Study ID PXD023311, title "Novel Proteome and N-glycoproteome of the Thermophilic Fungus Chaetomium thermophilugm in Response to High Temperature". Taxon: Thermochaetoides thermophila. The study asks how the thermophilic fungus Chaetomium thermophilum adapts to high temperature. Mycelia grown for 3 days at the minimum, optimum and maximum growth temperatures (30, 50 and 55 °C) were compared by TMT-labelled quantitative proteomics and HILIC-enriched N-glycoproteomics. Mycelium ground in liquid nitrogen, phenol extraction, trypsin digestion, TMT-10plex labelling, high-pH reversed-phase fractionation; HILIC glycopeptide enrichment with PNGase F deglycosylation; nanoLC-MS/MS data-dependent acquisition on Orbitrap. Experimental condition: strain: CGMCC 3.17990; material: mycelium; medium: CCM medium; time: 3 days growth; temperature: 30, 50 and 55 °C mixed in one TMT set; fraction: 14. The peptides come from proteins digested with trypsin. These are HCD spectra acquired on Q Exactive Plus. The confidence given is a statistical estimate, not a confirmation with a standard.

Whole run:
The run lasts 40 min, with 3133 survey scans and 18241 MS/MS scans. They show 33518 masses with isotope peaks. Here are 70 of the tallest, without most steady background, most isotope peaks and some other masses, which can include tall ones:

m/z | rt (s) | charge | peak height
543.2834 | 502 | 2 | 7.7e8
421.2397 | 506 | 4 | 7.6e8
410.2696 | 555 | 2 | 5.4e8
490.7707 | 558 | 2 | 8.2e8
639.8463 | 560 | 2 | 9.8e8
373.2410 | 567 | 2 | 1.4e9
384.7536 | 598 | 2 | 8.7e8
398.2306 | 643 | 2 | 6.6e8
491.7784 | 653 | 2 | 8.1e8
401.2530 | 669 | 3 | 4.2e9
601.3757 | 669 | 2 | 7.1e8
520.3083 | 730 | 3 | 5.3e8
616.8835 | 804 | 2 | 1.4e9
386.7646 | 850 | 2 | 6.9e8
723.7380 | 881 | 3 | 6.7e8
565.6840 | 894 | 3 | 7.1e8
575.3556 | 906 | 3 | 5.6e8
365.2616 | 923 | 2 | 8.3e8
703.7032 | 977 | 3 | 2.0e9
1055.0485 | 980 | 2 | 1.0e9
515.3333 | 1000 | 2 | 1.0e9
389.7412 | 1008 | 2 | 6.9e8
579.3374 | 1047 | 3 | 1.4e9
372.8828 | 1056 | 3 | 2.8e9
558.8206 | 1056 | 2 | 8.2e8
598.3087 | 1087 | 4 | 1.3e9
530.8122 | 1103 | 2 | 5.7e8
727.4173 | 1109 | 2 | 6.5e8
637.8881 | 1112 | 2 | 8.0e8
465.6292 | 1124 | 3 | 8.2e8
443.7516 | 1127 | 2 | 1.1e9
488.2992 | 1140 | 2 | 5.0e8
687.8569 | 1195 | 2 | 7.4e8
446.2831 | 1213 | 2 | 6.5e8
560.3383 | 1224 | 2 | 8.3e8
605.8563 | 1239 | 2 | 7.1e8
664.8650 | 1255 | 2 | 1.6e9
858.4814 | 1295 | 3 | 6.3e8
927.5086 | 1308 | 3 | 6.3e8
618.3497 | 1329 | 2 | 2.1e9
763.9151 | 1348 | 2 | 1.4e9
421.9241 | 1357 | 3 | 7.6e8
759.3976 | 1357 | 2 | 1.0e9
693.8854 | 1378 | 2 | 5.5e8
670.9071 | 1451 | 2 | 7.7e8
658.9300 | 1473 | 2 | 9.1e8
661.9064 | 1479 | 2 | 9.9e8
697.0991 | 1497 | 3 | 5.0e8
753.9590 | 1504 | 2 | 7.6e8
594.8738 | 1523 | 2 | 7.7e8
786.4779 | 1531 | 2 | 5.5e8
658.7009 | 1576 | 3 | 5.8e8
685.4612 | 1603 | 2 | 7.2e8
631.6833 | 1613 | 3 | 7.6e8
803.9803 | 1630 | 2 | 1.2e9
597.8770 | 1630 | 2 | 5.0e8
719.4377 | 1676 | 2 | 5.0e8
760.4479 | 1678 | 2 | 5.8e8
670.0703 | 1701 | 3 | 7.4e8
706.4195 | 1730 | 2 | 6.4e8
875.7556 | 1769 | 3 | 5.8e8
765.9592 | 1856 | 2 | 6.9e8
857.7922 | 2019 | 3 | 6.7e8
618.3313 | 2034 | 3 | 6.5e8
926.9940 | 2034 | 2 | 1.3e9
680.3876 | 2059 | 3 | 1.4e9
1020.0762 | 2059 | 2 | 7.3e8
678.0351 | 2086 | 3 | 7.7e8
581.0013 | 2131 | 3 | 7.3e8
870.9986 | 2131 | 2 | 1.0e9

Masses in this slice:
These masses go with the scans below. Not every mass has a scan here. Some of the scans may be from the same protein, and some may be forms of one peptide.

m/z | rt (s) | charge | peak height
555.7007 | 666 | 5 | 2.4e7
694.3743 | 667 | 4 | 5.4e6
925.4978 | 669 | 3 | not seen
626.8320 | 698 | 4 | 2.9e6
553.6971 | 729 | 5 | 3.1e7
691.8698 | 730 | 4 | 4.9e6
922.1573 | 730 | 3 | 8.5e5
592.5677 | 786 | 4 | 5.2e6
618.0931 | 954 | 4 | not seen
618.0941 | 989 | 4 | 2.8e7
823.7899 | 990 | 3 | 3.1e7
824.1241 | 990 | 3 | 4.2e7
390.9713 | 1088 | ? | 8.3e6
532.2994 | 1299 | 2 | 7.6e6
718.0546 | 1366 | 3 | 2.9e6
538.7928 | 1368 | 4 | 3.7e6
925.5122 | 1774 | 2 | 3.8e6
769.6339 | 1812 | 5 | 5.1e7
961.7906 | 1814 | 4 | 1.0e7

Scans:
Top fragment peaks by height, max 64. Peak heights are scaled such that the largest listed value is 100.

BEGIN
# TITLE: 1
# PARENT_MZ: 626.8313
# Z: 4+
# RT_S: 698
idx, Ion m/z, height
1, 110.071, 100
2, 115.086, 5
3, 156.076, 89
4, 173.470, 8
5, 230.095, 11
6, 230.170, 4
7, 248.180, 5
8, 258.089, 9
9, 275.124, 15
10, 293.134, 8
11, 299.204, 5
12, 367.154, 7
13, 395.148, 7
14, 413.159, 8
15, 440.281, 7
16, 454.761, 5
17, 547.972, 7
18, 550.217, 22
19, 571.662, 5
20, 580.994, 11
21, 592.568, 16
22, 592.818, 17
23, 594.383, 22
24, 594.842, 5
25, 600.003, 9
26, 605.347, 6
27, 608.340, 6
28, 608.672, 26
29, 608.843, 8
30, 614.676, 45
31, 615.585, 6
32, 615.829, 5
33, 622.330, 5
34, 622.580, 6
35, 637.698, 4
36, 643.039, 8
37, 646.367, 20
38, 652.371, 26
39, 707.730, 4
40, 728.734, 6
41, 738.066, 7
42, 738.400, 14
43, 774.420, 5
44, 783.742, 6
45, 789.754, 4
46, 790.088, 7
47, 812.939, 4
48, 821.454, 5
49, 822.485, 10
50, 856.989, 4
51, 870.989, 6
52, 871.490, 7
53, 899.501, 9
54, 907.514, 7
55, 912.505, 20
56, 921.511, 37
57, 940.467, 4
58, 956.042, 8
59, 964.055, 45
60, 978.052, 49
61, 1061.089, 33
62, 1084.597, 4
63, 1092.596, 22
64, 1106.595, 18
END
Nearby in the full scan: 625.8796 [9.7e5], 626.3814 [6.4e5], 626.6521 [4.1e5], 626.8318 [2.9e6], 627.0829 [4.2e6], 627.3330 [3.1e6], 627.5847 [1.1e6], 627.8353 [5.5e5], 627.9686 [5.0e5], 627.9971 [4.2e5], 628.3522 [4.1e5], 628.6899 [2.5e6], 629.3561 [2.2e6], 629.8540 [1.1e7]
Interpretation: (tmt)-RAPAPGEAPRPPNTVTIPC(cam)HH
How sure: probable
From: Putative woronin body protein (CTHT_0014000, G0S1L2, Chaetomium thermophilum)
Annotation: y1 +H 156.076; y2 +H 293.134; y4 +PC(cam) 550.217; y17^2 940.467; b7^2 454.761; b14^2 821.454; b14^3 547.972; b15^2 +V 870.989; b15^3 580.994; b16^2 +T 921.511; b16^3 614.676; b17^2 +I 978.052; b17^3 652.371; b19^2 +PC(cam) 1106.595; b19^3 738.066; y2-18 275.124; b2-17 440.281; b10-17^2 608.340; b14-17^2 812.939; b16-18^2 912.505; prec-18^4 622.330; prec-17^4 622.580; internal-PC(cam)-28 230.095; internal-PC(cam) 258.089; internal-PC(cam)H 395.148; immonium H 110.071; whole tag 230.170; b10-17^2+i 608.843; b19^3+i 738.400; b15^2+i 871.490

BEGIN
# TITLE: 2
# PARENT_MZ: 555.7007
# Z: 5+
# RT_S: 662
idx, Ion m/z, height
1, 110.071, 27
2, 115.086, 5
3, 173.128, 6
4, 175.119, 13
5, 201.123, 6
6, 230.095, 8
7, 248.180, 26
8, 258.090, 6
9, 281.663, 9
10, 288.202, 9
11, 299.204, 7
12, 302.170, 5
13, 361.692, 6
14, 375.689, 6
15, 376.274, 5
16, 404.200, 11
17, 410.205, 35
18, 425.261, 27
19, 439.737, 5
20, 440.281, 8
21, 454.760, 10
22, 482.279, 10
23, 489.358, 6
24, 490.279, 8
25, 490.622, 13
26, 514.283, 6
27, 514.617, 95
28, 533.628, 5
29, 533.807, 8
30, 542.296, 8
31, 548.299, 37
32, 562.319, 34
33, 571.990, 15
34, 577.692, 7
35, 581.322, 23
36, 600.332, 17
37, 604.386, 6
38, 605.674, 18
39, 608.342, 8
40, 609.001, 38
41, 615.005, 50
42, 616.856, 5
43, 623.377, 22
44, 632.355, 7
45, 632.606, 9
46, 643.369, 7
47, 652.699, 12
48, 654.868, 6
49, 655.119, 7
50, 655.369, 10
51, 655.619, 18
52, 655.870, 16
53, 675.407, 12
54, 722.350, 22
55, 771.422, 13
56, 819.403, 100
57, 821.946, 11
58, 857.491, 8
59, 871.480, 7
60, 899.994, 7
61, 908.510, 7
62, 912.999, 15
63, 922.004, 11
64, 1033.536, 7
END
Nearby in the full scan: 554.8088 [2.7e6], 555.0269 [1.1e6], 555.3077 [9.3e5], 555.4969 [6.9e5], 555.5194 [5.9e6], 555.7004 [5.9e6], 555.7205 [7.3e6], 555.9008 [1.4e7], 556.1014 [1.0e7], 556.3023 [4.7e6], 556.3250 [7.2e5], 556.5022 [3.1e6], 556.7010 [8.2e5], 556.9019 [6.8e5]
Interpretation: (tmt)-RAPAPGEAPRPPN(deam)TVTIPC(cam)HHIR
How sure: probable
From: Putative woronin body protein (CTHT_0014000, G0S1L2, Chaetomium thermophilum)
Annotation: y1 +R 175.119; y2 +I 288.202; y3 +H 425.261; y4 +H 562.319; y4^2 281.663; y5 +C(cam) 722.350; y6 +P 819.403; y6^2 410.205; y8 +TI 1033.536; b7 908.510; b7^2 454.760; b8^2 +A 490.279; b10^2 +PR 616.856; b13^2 +PPN(deam) 771.422; b13^3 514.617; b14^2 +T 821.946; b14^3 548.299; b15^2 +V 871.480; b15^3 581.322; b16^2 +T 922.004; b16^3 615.005; b17^3 +I 652.699; b2-17 440.281; b10-17^2 608.342; b16-18^2 912.999; internal-TV-28 173.128; internal-TV 201.123; internal-PC(cam)-28 230.095; internal-PC(cam) 258.090; internal-TVT 302.170; immonium H 110.071

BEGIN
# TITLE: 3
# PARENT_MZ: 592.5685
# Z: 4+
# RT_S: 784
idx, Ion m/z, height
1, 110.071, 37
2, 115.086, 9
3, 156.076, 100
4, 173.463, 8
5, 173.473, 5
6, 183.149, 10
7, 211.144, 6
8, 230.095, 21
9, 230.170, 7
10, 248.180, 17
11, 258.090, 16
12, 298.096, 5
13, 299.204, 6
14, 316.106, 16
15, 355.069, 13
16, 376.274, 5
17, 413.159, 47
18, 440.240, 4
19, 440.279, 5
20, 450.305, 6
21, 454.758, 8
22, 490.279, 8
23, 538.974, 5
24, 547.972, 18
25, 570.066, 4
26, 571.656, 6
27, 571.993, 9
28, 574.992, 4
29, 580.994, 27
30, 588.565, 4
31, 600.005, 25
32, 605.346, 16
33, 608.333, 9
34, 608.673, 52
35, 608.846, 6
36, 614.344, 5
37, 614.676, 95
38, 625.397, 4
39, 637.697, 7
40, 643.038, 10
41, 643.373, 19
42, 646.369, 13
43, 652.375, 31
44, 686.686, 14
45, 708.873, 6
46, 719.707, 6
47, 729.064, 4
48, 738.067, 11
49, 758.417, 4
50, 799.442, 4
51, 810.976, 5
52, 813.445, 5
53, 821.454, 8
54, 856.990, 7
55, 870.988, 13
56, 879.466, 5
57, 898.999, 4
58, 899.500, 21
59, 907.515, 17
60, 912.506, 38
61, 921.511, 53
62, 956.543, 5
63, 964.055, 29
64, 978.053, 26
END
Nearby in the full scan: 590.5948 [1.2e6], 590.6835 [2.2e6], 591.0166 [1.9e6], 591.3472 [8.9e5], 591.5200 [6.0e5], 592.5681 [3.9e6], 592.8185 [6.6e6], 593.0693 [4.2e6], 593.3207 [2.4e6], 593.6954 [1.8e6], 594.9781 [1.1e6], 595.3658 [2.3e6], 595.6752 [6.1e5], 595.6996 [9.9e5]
Against scan 1, this peptide measures about 137.05 Da lighter. The peaks in common include that scan's b15^2, b15^3, b16^2, b16^3, b17^2, b17^3, b19^3 and y1. Moved by the same mass: scan 1's y4 to 413.159 (y3 here).
Interpretation: (tmt)-RAPAPGEAPRPPNTVTIPC(cam)H
How sure: probable
From: Putative woronin body protein (CTHT_0014000, G0S1L2, Chaetomium thermophilum)
Annotation: y1 +H 156.076; y2 +C(cam) 316.106; y3 +P 413.159; b4 625.397; b7^2 +PGE 454.758; b8^2 +A 490.279; b14^2 821.454; b14^3 547.972; b15^2 +V 870.988; b15^3 580.994; b16^2 +T 921.511; b16^3 614.676; b17^2 +I 978.053; b17^3 652.375; b19^3 +PC(cam) 738.067; y2-18 298.096; b2-17 440.279; b16-18^2 912.506; internal-IP-28 183.149; internal-IP 211.144; internal-PC(cam)-28 230.095; internal-PC(cam) 258.090; immonium H 110.071; whole tag 230.170

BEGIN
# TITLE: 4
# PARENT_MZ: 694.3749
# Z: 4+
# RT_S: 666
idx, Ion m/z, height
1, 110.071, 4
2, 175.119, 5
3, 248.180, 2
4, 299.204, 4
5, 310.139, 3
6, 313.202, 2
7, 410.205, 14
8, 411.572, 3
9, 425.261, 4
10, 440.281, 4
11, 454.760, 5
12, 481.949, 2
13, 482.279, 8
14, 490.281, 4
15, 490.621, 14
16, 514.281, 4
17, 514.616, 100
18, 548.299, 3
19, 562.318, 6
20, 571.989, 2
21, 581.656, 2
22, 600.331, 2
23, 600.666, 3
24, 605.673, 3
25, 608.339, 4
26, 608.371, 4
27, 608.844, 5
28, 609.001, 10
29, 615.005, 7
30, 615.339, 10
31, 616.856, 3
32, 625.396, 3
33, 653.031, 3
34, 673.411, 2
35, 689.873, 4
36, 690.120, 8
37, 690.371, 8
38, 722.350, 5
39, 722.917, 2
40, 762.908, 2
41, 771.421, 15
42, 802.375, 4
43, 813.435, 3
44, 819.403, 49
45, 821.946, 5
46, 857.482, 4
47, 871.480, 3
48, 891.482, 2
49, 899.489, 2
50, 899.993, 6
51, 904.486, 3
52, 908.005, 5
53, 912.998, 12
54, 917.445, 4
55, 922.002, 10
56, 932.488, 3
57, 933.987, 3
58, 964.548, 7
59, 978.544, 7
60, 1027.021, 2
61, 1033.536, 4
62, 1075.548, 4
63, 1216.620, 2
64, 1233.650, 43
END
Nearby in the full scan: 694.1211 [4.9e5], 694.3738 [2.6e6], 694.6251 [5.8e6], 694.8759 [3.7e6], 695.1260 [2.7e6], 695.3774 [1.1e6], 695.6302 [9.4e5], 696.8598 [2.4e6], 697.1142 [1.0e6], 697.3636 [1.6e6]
The same neutral mass as scan 2, at another charge and at about the same time. Recurring here: scan 2's b16^3, y1, y3, y4, y5, y6, y6^2 and y8.
Interpretation: (tmt)-RAPAPGEAPRPPN(deam)TVTIPC(cam)HHIR
How sure: secure
From: Putative woronin body protein (CTHT_0014000, G0S1L2, Chaetomium thermophilum)
Annotation: y1 +R 175.119; y3 +HI 425.261; y4 +H 562.318; y5 +C(cam) 722.350; y6 +P 819.403; y6^2 410.205; y7 +I 932.488; y8 +T 1033.536; y10 +TV 1233.650; y16^2 933.987; y18^2 +GE 1027.021; y19^2 +P 1075.548; b4 625.396; b4^2 313.202; b7^2 +PGE 454.760; b8^2 +A 490.281; b10^2 +PR 616.856; b10^3 411.572; b13^2 +PPN(deam) 771.421; b13^3 514.616; b14^2 +T 821.946; b14^3 548.299; b15^2 +V 871.480; b16^2 +T 922.002; b16^3 615.005; b17^2 +I 978.544; y6-17 802.375; y10-17 1216.620; b2-17 440.281; b4-17 608.371; b7-17 891.482; b10-17^2 608.339; b13-17^2 762.908; b14-17^2 813.435; b16-18^2 912.998; prec-18^4 689.873; prec-17^4 690.120; internal-PPN(deam) 310.139; immonium H 110.071; b10-17^2+i 608.844; b16^3+i 615.339; prec-17^4+i 690.371

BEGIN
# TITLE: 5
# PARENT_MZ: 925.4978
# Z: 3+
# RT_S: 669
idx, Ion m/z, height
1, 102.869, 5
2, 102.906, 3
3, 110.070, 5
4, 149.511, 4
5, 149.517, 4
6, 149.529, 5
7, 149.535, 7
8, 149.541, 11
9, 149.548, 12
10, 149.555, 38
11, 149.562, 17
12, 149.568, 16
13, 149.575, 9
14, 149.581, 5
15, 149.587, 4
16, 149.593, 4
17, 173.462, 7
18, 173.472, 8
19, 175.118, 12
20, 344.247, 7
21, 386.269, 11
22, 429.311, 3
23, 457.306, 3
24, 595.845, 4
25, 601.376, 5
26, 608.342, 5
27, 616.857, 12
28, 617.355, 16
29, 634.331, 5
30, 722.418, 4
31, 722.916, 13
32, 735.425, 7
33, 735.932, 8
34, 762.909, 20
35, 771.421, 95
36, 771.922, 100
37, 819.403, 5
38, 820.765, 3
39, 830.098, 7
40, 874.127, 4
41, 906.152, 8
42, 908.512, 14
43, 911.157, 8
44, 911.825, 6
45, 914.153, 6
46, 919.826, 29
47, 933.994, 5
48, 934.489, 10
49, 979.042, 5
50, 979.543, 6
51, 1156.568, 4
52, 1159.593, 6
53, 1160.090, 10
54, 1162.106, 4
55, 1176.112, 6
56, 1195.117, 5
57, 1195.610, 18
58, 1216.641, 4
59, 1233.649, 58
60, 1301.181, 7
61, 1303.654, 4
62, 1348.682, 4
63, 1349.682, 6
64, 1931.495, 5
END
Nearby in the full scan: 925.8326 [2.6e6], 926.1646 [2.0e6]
The same neutral mass as scan 4, in a different charge state and at about the same time. Recurring here: that scan's b10^2, b13^2, y1, y6, y10 and y16^2.
Interpretation: (tmt)-RAPAPGEAPRPPN(deam)TVTIPC(cam)HHIR
How sure: probable
From: Putative woronin body protein (CTHT_0014000, G0S1L2, Chaetomium thermophilum)
Annotation: y1 +R 175.118; y6 819.403; y10 1233.649; y11 +N(deam) 1348.682; y16^2 933.994; y21^2 1159.593; y22^2 +A 1195.117; b1 +(tmt)-R 386.269; b2 +A 457.306; b7 908.512; b8 +A 979.543; b10^2 +PR 616.857; b13^2 +PPN(deam) 771.421; y10-17 1216.641; b10-17^2 608.342; b13-17^2 762.909; a2 429.311; prec-17^3 919.826; immonium H 110.070; b10^2+i 617.355; b13^2+i 771.922; y16^2+i 934.489; y21^2+i 1160.090; y11+i 1349.682

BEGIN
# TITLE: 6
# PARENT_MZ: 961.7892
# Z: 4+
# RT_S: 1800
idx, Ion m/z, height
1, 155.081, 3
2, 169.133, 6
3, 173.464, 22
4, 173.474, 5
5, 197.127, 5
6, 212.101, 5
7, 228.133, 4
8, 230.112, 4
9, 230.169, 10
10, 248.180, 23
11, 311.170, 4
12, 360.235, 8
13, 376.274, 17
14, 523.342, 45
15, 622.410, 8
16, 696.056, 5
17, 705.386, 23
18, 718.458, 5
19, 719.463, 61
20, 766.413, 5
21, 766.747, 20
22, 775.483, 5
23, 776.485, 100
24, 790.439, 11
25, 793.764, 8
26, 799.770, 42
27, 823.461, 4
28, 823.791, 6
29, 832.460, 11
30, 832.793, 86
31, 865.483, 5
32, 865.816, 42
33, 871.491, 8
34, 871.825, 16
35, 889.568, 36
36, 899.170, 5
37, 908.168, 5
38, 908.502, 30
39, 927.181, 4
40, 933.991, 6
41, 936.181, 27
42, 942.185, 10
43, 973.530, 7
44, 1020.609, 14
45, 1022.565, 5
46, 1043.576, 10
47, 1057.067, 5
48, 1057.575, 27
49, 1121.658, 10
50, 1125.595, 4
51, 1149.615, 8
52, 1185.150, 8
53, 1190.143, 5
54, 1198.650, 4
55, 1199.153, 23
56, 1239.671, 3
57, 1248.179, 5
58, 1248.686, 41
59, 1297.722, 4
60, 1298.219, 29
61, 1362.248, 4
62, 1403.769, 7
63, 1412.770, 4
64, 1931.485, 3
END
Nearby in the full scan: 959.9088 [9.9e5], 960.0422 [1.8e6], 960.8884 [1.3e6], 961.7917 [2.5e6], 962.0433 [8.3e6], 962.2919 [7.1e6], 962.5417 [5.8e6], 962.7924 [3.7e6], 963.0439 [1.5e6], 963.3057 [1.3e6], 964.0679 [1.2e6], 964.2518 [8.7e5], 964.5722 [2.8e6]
Interpretation: (tmt)-TK(tmt)QLHEESSFVSNPAPSVVVQTMLGPVFK(tmt)
How sure: secure
From: Putative woronin body protein (CTHT_0014000, G0S1L2, Chaetomium thermophilum)
Annotation: y1 +K(tmt) 376.274; y2 +F 523.342; y3 +V 622.410; y4 +P 719.463; y4^2 360.235; y5 +G 776.485; y6 +L 889.568; y7 +M 1020.609; y8 +T 1121.658; b10^2 823.461; b13^2 +VSN 973.530; b15^2 +PA 1057.575; b15^3 705.386; b17^2 +PS 1149.615; b17^3 766.747; b18^2 +V 1199.153; b18^3 799.770; b19^2 +V 1248.686; b19^3 832.793; b20^2 +V 1298.219; b20^3 865.816; b21^2 +Q 1362.248; b21^3 908.502; b22^2 +T 1412.770; b22^3 942.185; b18-18^2 1190.143; b19-18^2 1239.671; b22-18^2 1403.769; internal-GP 155.081; internal-PV-28 169.133; internal-PV 197.127; internal-QT 230.112; whole tag 230.169

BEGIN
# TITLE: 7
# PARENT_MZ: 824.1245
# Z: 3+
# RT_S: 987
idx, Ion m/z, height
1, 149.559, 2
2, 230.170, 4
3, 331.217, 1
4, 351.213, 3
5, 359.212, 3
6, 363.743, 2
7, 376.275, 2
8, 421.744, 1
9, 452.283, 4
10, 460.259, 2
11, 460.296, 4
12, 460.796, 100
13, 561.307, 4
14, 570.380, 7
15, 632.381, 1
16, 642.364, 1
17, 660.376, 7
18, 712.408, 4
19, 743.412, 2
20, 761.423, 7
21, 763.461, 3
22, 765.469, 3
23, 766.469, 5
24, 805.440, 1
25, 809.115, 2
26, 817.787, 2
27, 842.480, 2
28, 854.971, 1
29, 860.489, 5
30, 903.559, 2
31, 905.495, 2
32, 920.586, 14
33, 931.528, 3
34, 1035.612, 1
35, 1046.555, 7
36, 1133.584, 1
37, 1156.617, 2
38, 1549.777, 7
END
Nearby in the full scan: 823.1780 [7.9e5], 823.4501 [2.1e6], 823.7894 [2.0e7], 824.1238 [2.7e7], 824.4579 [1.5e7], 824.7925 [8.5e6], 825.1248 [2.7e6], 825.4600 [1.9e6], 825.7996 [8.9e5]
Interpretation: (tmt)-ETTVTVADSTTVDPPRPPK(tmt) with an M+1 precursor
How sure: secure
From: Putative woronin body protein (CTHT_0014000, G0S1L2, Chaetomium thermophilum)
Annotation: y1 +K(tmt) 376.275; y3 +PP 570.380; y4^2 +R 363.743; y6 +PP 920.586; y6^2 460.796; y7 +D 1035.612; y11^2 712.408; y13^2 +AD 805.440; y14^2 +V 854.971; y15^2 +T 905.495; b1 +(tmt)-E 359.212; b2 +T 460.259; b3 +T 561.307; b4 +V 660.376; b5 +T 761.423; b6 +V 860.489; b7 +A 931.528; b8 +D 1046.555; b9 +S 1133.584; b13 1549.777; y6-17 903.559; y6-17^2 452.283; b4-18 642.364; b5-18 743.412; b6-18 842.480; a1 331.217; a4 632.381; prec-18^3 817.787; internal-PPR 351.213; whole tag 230.170

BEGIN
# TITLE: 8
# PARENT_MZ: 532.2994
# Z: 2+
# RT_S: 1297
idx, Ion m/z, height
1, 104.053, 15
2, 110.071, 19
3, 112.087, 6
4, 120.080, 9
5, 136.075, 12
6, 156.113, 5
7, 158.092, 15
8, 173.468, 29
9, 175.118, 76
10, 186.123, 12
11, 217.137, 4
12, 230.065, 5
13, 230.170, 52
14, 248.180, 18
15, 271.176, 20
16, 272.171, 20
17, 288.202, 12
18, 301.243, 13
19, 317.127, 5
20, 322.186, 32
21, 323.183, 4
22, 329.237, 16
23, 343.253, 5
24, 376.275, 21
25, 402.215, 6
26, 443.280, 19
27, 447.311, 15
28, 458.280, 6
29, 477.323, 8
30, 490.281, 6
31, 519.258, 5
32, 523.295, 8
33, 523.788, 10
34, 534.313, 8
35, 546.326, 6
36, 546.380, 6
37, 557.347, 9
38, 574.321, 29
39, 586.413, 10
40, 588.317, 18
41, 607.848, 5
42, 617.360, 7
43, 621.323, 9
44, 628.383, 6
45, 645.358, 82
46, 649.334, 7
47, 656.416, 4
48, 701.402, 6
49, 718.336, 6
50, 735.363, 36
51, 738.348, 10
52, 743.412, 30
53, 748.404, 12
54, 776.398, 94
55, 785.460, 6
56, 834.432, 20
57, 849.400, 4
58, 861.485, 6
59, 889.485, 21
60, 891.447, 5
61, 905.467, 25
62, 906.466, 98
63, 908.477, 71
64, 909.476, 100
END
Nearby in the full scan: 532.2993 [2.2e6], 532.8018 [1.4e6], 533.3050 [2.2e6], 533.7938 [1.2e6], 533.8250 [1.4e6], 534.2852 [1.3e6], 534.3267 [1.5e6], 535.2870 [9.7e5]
Interpretation: (tmt)-VNMAMLR
How sure: secure
From: CTLH domain-containing protein (CTHT_0039350, G0S492, Chaetomium thermophilum)
Annotation: y1 +R 175.118; y2 +L 288.202; y4 +AM 490.281; y5 +M 621.323; y6 +N 735.363; b1 +(tmt)-V 329.237; b2 +N 443.280; b3 +M 574.321; b4 +A 645.358; b5 +M 776.398; b6 +L 889.485; y1-17 158.092; y2-17 271.176; y3-17 402.215; y6-17 718.336; a1 301.243; a3 546.326; a4 617.360; a5 748.404; a6 861.485; prec-18^2 523.295; prec-17^2 523.788; internal-NMA 317.127; immonium M 104.053; immonium R-17 112.087; whole tag 230.170

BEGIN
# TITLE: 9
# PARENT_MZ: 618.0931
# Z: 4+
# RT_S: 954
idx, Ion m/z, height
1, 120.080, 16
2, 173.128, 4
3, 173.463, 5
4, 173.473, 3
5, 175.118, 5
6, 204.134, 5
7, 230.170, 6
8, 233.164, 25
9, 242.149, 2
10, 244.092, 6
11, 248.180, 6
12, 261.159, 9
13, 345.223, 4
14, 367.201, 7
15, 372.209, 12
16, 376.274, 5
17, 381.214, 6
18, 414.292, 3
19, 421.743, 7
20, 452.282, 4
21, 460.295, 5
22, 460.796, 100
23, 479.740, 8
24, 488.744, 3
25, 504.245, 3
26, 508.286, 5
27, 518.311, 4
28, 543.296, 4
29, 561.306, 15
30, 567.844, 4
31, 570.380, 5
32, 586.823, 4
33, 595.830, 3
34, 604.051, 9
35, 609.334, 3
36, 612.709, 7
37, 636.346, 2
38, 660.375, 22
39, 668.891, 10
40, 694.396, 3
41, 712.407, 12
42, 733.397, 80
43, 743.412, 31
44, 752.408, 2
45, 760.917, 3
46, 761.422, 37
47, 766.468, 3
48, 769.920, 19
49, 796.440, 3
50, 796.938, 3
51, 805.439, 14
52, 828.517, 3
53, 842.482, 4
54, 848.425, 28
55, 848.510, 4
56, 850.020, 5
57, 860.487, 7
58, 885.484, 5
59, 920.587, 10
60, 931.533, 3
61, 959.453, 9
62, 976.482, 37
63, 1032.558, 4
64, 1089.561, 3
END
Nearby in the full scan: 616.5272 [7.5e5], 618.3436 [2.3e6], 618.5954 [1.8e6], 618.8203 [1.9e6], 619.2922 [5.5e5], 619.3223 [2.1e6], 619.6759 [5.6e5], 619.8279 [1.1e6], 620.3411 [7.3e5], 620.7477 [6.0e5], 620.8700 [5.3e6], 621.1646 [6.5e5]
Interpretation: (tmt)-ETTVTVADSTTVDPPRPPK(tmt)
How sure: secure
From: Putative woronin body protein (CTHT_0014000, G0S1L2, Chaetomium thermophilum)
Annotation: y1 +K(tmt) 376.274; y3 +PP 570.380; y6 +PPR 920.587; y6^2 460.796; y7^2 +D 518.311; y8^2 +V 567.844; y10^2 +TT 668.891; y11^2 +S 712.407; y12^2 +D 769.920; y13^2 +A 805.439; b3 +(tmt)-ETT 561.306; b4 +V 660.375; b5 +T 761.422; b6 +V 860.487; b7 +A 931.533; y6-17^2 452.282; y12-18^2 760.917; y13-18^2 796.440; b3-18 543.296; b5-18 743.412; b6-18 842.482; whole tag 230.170; y13-18^2+i 796.938

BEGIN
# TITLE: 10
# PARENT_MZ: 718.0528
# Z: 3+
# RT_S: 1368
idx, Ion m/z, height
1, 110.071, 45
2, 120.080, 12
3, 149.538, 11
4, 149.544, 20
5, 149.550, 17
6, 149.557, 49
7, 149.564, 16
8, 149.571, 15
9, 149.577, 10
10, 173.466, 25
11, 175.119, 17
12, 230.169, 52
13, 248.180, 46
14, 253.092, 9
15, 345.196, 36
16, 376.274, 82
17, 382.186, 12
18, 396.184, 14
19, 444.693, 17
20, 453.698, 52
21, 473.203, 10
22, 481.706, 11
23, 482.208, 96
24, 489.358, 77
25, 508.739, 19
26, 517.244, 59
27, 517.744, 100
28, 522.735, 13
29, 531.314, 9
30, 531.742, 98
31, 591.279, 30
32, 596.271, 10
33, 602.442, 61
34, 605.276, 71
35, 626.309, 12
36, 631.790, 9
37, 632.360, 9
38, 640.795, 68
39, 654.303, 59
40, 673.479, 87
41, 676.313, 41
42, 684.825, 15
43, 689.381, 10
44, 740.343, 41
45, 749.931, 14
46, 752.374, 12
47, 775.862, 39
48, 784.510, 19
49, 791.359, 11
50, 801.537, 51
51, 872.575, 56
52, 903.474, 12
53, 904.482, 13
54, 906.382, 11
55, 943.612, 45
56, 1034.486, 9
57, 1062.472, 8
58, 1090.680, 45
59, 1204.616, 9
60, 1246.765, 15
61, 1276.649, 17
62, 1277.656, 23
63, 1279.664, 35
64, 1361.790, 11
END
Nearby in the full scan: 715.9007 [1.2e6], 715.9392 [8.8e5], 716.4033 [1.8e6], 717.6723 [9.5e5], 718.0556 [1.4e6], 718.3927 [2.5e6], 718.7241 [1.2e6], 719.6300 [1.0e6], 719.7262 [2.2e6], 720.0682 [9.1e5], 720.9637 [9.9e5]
Interpretation: (tmt)-N(deam)GDHHDGVFAAQALLK(tmt)
How sure: secure
From: Glutamine amidotransferase domain-containing protein (CTHT_0035590, G0S6Z5, Chaetomium thermophilum)
Annotation: y1 +K(tmt) 376.274; y2 +L 489.358; y3 +L 602.442; y4 +A 673.479; y5 +Q 801.537; y6 +A 872.575; y7 +A 943.612; y8 +F 1090.680; y10 +GV 1246.765; y11 +D 1361.790; y12^2 +H 749.931; y15^2 +GDH 904.482; b1 +(tmt)-N(deam) 345.196; b3 +GD 517.244; b4 +H 654.303; b5 +H 791.359; b5^2 396.184; b6 +D 906.382; b6^2 453.698; b7^2 +G 482.208; b8 +V 1062.472; b8^2 531.742; b9^2 +F 605.276; b10^2 +A 640.795; b11^2 +A 676.313; b12^2 +Q 740.343; b13^2 +A 775.862; y5-17 784.510; b6-18^2 444.693; b7-18^2 473.203; b8-18^2 522.735; b9-18^2 596.271; b10-18^2 631.790; a4 626.309; a8 1034.486; internal-DH 253.092; immonium H 110.071; immonium F 120.080; whole tag 230.169

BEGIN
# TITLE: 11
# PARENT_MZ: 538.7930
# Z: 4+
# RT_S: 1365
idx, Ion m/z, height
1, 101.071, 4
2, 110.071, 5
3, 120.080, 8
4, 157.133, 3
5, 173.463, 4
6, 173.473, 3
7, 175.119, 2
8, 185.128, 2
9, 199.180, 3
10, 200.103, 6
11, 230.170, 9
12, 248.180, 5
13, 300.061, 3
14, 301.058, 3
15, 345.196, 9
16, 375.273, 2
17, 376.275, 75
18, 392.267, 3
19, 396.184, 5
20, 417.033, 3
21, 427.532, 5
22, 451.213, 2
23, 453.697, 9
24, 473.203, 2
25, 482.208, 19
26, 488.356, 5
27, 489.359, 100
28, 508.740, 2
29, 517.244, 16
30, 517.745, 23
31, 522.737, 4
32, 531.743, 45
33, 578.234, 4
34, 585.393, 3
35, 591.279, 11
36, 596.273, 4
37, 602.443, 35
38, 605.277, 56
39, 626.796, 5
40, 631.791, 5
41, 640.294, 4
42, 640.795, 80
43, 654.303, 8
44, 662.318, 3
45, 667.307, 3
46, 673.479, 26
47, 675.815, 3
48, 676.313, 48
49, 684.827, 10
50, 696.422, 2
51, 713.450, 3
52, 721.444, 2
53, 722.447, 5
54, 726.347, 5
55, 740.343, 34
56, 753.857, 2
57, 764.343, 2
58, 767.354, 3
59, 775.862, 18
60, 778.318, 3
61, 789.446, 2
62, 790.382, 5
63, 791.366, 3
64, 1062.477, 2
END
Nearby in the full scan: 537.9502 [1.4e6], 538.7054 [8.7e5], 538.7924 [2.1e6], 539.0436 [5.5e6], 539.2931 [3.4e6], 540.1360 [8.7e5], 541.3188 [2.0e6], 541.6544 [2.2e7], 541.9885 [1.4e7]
The same neutral mass as scan 10, at another charge and at about the same time. Shared peaks include scan 10's b10^2, b11^2, b12^2, b13^2, y1, y2, y3 and y4.
Interpretation: (tmt)-N(deam)GDHHDGVFAAQALLK(tmt)
How sure: secure
From: Glutamine amidotransferase domain-containing protein (CTHT_0035590, G0S6Z5, Chaetomium thermophilum)
Annotation: y1 +K(tmt) 376.275; y2 +L 489.359; y3 +L 602.443; y4 +A 673.479; b1 +(tmt)-N(deam) 345.196; b3 +GD 517.244; b4 +H 654.303; b5 +H 791.366; b5^2 396.184; b6^2 +D 453.697; b7^2 +G 482.208; b8 +V 1062.477; b8^2 531.743; b9^2 +F 605.277; b10^2 +A 640.795; b10^3 427.532; b11^2 +A 676.313; b11^3 451.213; b12^2 +Q 740.343; b13^2 +A 775.862; b7-18^2 473.203; b8-18^2 522.737; b9-18^2 596.273; b10-18^2 631.791; b11-18^2 667.307; b13-17^2 767.354; internal-AL-28 157.133; internal-AL 185.128; internal-AQ 200.103; immonium Q 101.071; immonium H 110.071; immonium F 120.080; whole tag 230.170

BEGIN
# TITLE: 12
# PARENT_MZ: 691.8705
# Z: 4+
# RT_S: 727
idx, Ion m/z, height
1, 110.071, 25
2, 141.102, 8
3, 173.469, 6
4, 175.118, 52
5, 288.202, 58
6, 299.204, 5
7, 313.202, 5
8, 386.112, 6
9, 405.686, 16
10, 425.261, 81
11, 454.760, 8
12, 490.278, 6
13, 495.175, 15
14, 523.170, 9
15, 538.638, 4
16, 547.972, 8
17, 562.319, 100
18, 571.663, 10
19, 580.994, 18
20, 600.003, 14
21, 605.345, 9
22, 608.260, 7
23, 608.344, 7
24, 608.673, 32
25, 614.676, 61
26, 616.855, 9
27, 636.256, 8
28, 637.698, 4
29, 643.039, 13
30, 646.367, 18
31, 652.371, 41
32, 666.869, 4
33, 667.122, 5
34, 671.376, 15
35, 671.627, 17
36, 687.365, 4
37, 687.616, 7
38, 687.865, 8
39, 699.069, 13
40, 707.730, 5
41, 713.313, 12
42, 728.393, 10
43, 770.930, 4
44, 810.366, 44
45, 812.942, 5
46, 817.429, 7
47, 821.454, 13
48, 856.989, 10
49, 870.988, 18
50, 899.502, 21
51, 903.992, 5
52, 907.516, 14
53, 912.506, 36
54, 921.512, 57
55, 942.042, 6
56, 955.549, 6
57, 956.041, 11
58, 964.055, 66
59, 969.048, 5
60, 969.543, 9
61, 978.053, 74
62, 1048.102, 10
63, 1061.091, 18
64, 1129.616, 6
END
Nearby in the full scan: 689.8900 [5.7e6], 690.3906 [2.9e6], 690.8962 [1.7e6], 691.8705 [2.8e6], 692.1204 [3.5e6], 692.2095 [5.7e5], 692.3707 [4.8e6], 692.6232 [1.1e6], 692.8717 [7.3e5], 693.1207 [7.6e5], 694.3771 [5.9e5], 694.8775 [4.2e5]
Compared with scan 2, this peptide measures about 10.01 Da lighter. The peaks in common include scan 2's b7^2, b8^2, b10^2, y1, y2, y3 and y4.
Interpretation: (tmt)-RAPAPGEAPRPPNTVTIPC(triox)HHIR
How sure: probable
From: Putative woronin body protein (CTHT_0014000, G0S1L2, Chaetomium thermophilum)
Annotation: y1 +R 175.118; y2 +I 288.202; y3 +H 425.261; y4 +H 562.319; y5 +C(triox) 713.313; y6 +P 810.366; y6^2 405.686; b4^2 313.202; b7^2 +PGE 454.760; b8^2 +A 490.278; b10^2 +PR 616.855; b13^2 +PPN 770.930; b14^2 +T 821.454; b14^3 547.972; b15^2 +V 870.988; b15^3 580.994; b16^2 +T 921.512; b16^3 614.676; b17^2 +I 978.053; b17^3 652.371; b10-17^2 608.344; b14-17^2 812.942; b16-18^2 912.506; b17-18^2 969.048; b17-17^2 969.543; prec-18^4 687.365; prec-17^4 687.616; internal-PC(triox)H 386.112; internal-PC(triox)HH 523.170; internal-PC(triox)HHI 636.256; immonium H 110.071; prec-17^4+i 687.865

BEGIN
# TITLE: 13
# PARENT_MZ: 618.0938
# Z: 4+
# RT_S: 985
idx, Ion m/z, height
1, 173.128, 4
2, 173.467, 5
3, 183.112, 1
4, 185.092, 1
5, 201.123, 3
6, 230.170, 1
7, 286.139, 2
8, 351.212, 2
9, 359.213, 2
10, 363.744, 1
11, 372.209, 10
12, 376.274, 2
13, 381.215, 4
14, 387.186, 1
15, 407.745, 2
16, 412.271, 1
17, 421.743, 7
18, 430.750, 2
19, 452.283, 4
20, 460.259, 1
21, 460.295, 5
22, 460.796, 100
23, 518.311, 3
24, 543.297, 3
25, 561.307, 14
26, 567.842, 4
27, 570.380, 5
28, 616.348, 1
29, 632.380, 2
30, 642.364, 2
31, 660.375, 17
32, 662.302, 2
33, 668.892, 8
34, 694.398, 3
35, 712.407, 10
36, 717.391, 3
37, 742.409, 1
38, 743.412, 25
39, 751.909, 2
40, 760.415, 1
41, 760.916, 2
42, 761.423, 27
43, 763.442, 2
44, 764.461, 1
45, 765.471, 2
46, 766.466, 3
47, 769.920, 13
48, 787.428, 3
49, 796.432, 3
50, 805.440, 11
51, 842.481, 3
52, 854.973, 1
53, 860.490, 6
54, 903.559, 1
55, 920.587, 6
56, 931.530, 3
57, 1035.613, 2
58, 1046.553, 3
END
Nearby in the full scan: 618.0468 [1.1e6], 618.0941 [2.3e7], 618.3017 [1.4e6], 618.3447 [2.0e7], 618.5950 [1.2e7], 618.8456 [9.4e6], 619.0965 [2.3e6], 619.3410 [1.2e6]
Same precursor as scan 9. Shared peaks include that scan's y6, y6^2, y7^2, y8^2, y10^2, y11^2, y12^2 and y13^2.
Interpretation: (tmt)-ETTVTVADSTTVDPPRPPK(tmt)
How sure: secure
From: Putative woronin body protein (CTHT_0014000, G0S1L2, Chaetomium thermophilum)
Annotation: y1 +K(tmt) 376.274; y3 +PP 570.380; y4^2 +R 363.744; y5^2 +P 412.271; y6 +P 920.587; y6^2 460.796; y7 +D 1035.613; y7^2 518.311; y8^2 +V 567.842; y10^2 +TT 668.892; y11^2 +S 712.407; y12^2 +D 769.920; y13^2 +A 805.440; y14^2 +V 854.973; b1 +(tmt)-E 359.213; b2 +T 460.259; b3 +T 561.307; b4 +V 660.375; b5 +T 761.423; b6 +V 860.490; b7 +A 931.530; b8 +D 1046.553; y6-17 903.559; y6-17^2 452.283; y12-18^2 760.916; y13-18^2 796.432; b3-18 543.297; b4-18 642.364; b5-18 743.412; b6-18 842.481; a4 632.380; internal-TV-28 173.128; internal-TV-18 183.112; internal-TV 201.123; internal-VAD 286.139; internal-PPR 351.212; internal-TVAD 387.186; whole tag 230.170

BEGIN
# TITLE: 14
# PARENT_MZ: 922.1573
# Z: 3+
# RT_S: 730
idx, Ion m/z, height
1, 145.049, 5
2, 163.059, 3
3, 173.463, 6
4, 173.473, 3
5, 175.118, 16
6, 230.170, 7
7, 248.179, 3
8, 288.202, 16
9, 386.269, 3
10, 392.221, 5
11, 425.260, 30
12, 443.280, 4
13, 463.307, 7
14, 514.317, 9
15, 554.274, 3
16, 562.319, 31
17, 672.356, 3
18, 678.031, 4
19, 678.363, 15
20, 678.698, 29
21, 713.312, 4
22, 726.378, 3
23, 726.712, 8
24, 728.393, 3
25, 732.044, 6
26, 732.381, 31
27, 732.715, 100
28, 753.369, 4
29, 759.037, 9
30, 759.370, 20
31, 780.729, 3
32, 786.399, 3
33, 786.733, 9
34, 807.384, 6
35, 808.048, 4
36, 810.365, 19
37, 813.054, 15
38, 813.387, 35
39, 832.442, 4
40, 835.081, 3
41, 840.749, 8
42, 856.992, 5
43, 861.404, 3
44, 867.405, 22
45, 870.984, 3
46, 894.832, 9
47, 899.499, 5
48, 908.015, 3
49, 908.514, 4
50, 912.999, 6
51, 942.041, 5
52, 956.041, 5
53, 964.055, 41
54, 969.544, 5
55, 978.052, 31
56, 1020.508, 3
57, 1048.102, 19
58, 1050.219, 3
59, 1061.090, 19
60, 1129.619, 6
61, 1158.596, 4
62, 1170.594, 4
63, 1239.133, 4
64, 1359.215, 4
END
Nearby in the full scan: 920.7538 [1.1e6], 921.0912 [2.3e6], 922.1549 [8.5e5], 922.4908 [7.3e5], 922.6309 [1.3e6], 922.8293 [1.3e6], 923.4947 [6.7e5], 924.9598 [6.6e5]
Interpretation: (tmt)-RAPAPGEAPRPPNTVTIPC(triox)HHIR
How sure: uncertain
From: Putative woronin body protein (CTHT_0014000, G0S1L2, Chaetomium thermophilum), if the peptide is right
Annotation: y1 +R 175.118; y2 +I 288.202; y3 +H 425.260; y4 +H 562.319; y5 +C(triox) 713.312; y6 +P 810.365; b1 +(tmt)-R 386.269; b7 908.514; b15^2 870.984; b17^2 +TI 978.052; b20^2 +PC(triox)H 1170.594; b21^2 +H 1239.133; b16-17^2 912.999; b17-17^2 969.544; whole tag 230.170

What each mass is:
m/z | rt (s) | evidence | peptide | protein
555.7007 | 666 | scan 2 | (tmt)-RAPAPGEAPRPPN(deam)TVTIPC(cam)HHIR | Putative woronin body protein (G0S1L2)
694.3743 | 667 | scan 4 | (tmt)-RAPAPGEAPRPPN(deam)TVTIPC(cam)HHIR | Putative woronin body protein (G0S1L2)
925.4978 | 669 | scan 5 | (tmt)-RAPAPGEAPRPPN(deam)TVTIPC(cam)HHIR | Putative woronin body protein (G0S1L2)
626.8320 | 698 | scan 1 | (tmt)-RAPAPGEAPRPPNTVTIPC(cam)HH | Putative woronin body protein (G0S1L2)
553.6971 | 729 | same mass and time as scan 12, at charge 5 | (tmt)-RAPAPGEAPRPPNTVTIPC(triox)HHIR | Putative woronin body protein (G0S1L2)
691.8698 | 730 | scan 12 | (tmt)-RAPAPGEAPRPPNTVTIPC(triox)HHIR | Putative woronin body protein (G0S1L2)
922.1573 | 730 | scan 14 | (tmt)-RAPAPGEAPRPPNTVTIPC(triox)HHIR (only a guess) | Putative woronin body protein (G0S1L2), if the peptide is right
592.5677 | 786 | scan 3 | (tmt)-RAPAPGEAPRPPNTVTIPC(cam)H | Putative woronin body protein (G0S1L2)
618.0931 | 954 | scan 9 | (tmt)-ETTVTVADSTTVDPPRPPK(tmt) | Putative woronin body protein (G0S1L2)
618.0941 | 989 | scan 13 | (tmt)-ETTVTVADSTTVDPPRPPK(tmt) | Putative woronin body protein (G0S1L2)
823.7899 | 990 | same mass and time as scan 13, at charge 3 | (tmt)-ETTVTVADSTTVDPPRPPK(tmt) | Putative woronin body protein (G0S1L2)
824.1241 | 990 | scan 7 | (tmt)-ETTVTVADSTTVDPPRPPK(tmt) with an M+1 precursor | Putative woronin body protein (G0S1L2)
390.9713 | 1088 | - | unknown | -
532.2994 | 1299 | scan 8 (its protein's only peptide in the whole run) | (tmt)-VNMAMLR | CTLH domain-containing protein (G0S492) (rests on one peptide)
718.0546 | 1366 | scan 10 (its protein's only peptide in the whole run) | (tmt)-N(deam)GDHHDGVFAAQALLK(tmt) | Glutamine amidotransferase domain-containing protein (G0S6Z5) (rests on one peptide)
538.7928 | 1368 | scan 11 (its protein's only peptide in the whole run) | (tmt)-N(deam)GDHHDGVFAAQALLK(tmt) | Glutamine amidotransferase domain-containing protein (G0S6Z5) (rests on one peptide)
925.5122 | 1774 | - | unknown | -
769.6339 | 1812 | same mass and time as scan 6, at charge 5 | (tmt)-TK(tmt)QLHEESSFVSNPAPSVVVQTMLGPVFK(tmt) | Putative woronin body protein (G0S1L2)
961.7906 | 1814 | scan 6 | (tmt)-TK(tmt)QLHEESSFVSNPAPSVVVQTMLGPVFK(tmt) | Putative woronin body protein (G0S1L2)

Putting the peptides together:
- Scans 1, 2, 3, 4, 5, 6, 7, 9, 12 and 13: 5 peptides of Putative woronin body protein (CTHT_0014000, G0S1L2, Chaetomium thermophilum). These scans cover residues 281-299, 369-391 and 426-454 of its 527 residues. Scan 14 may belong here too.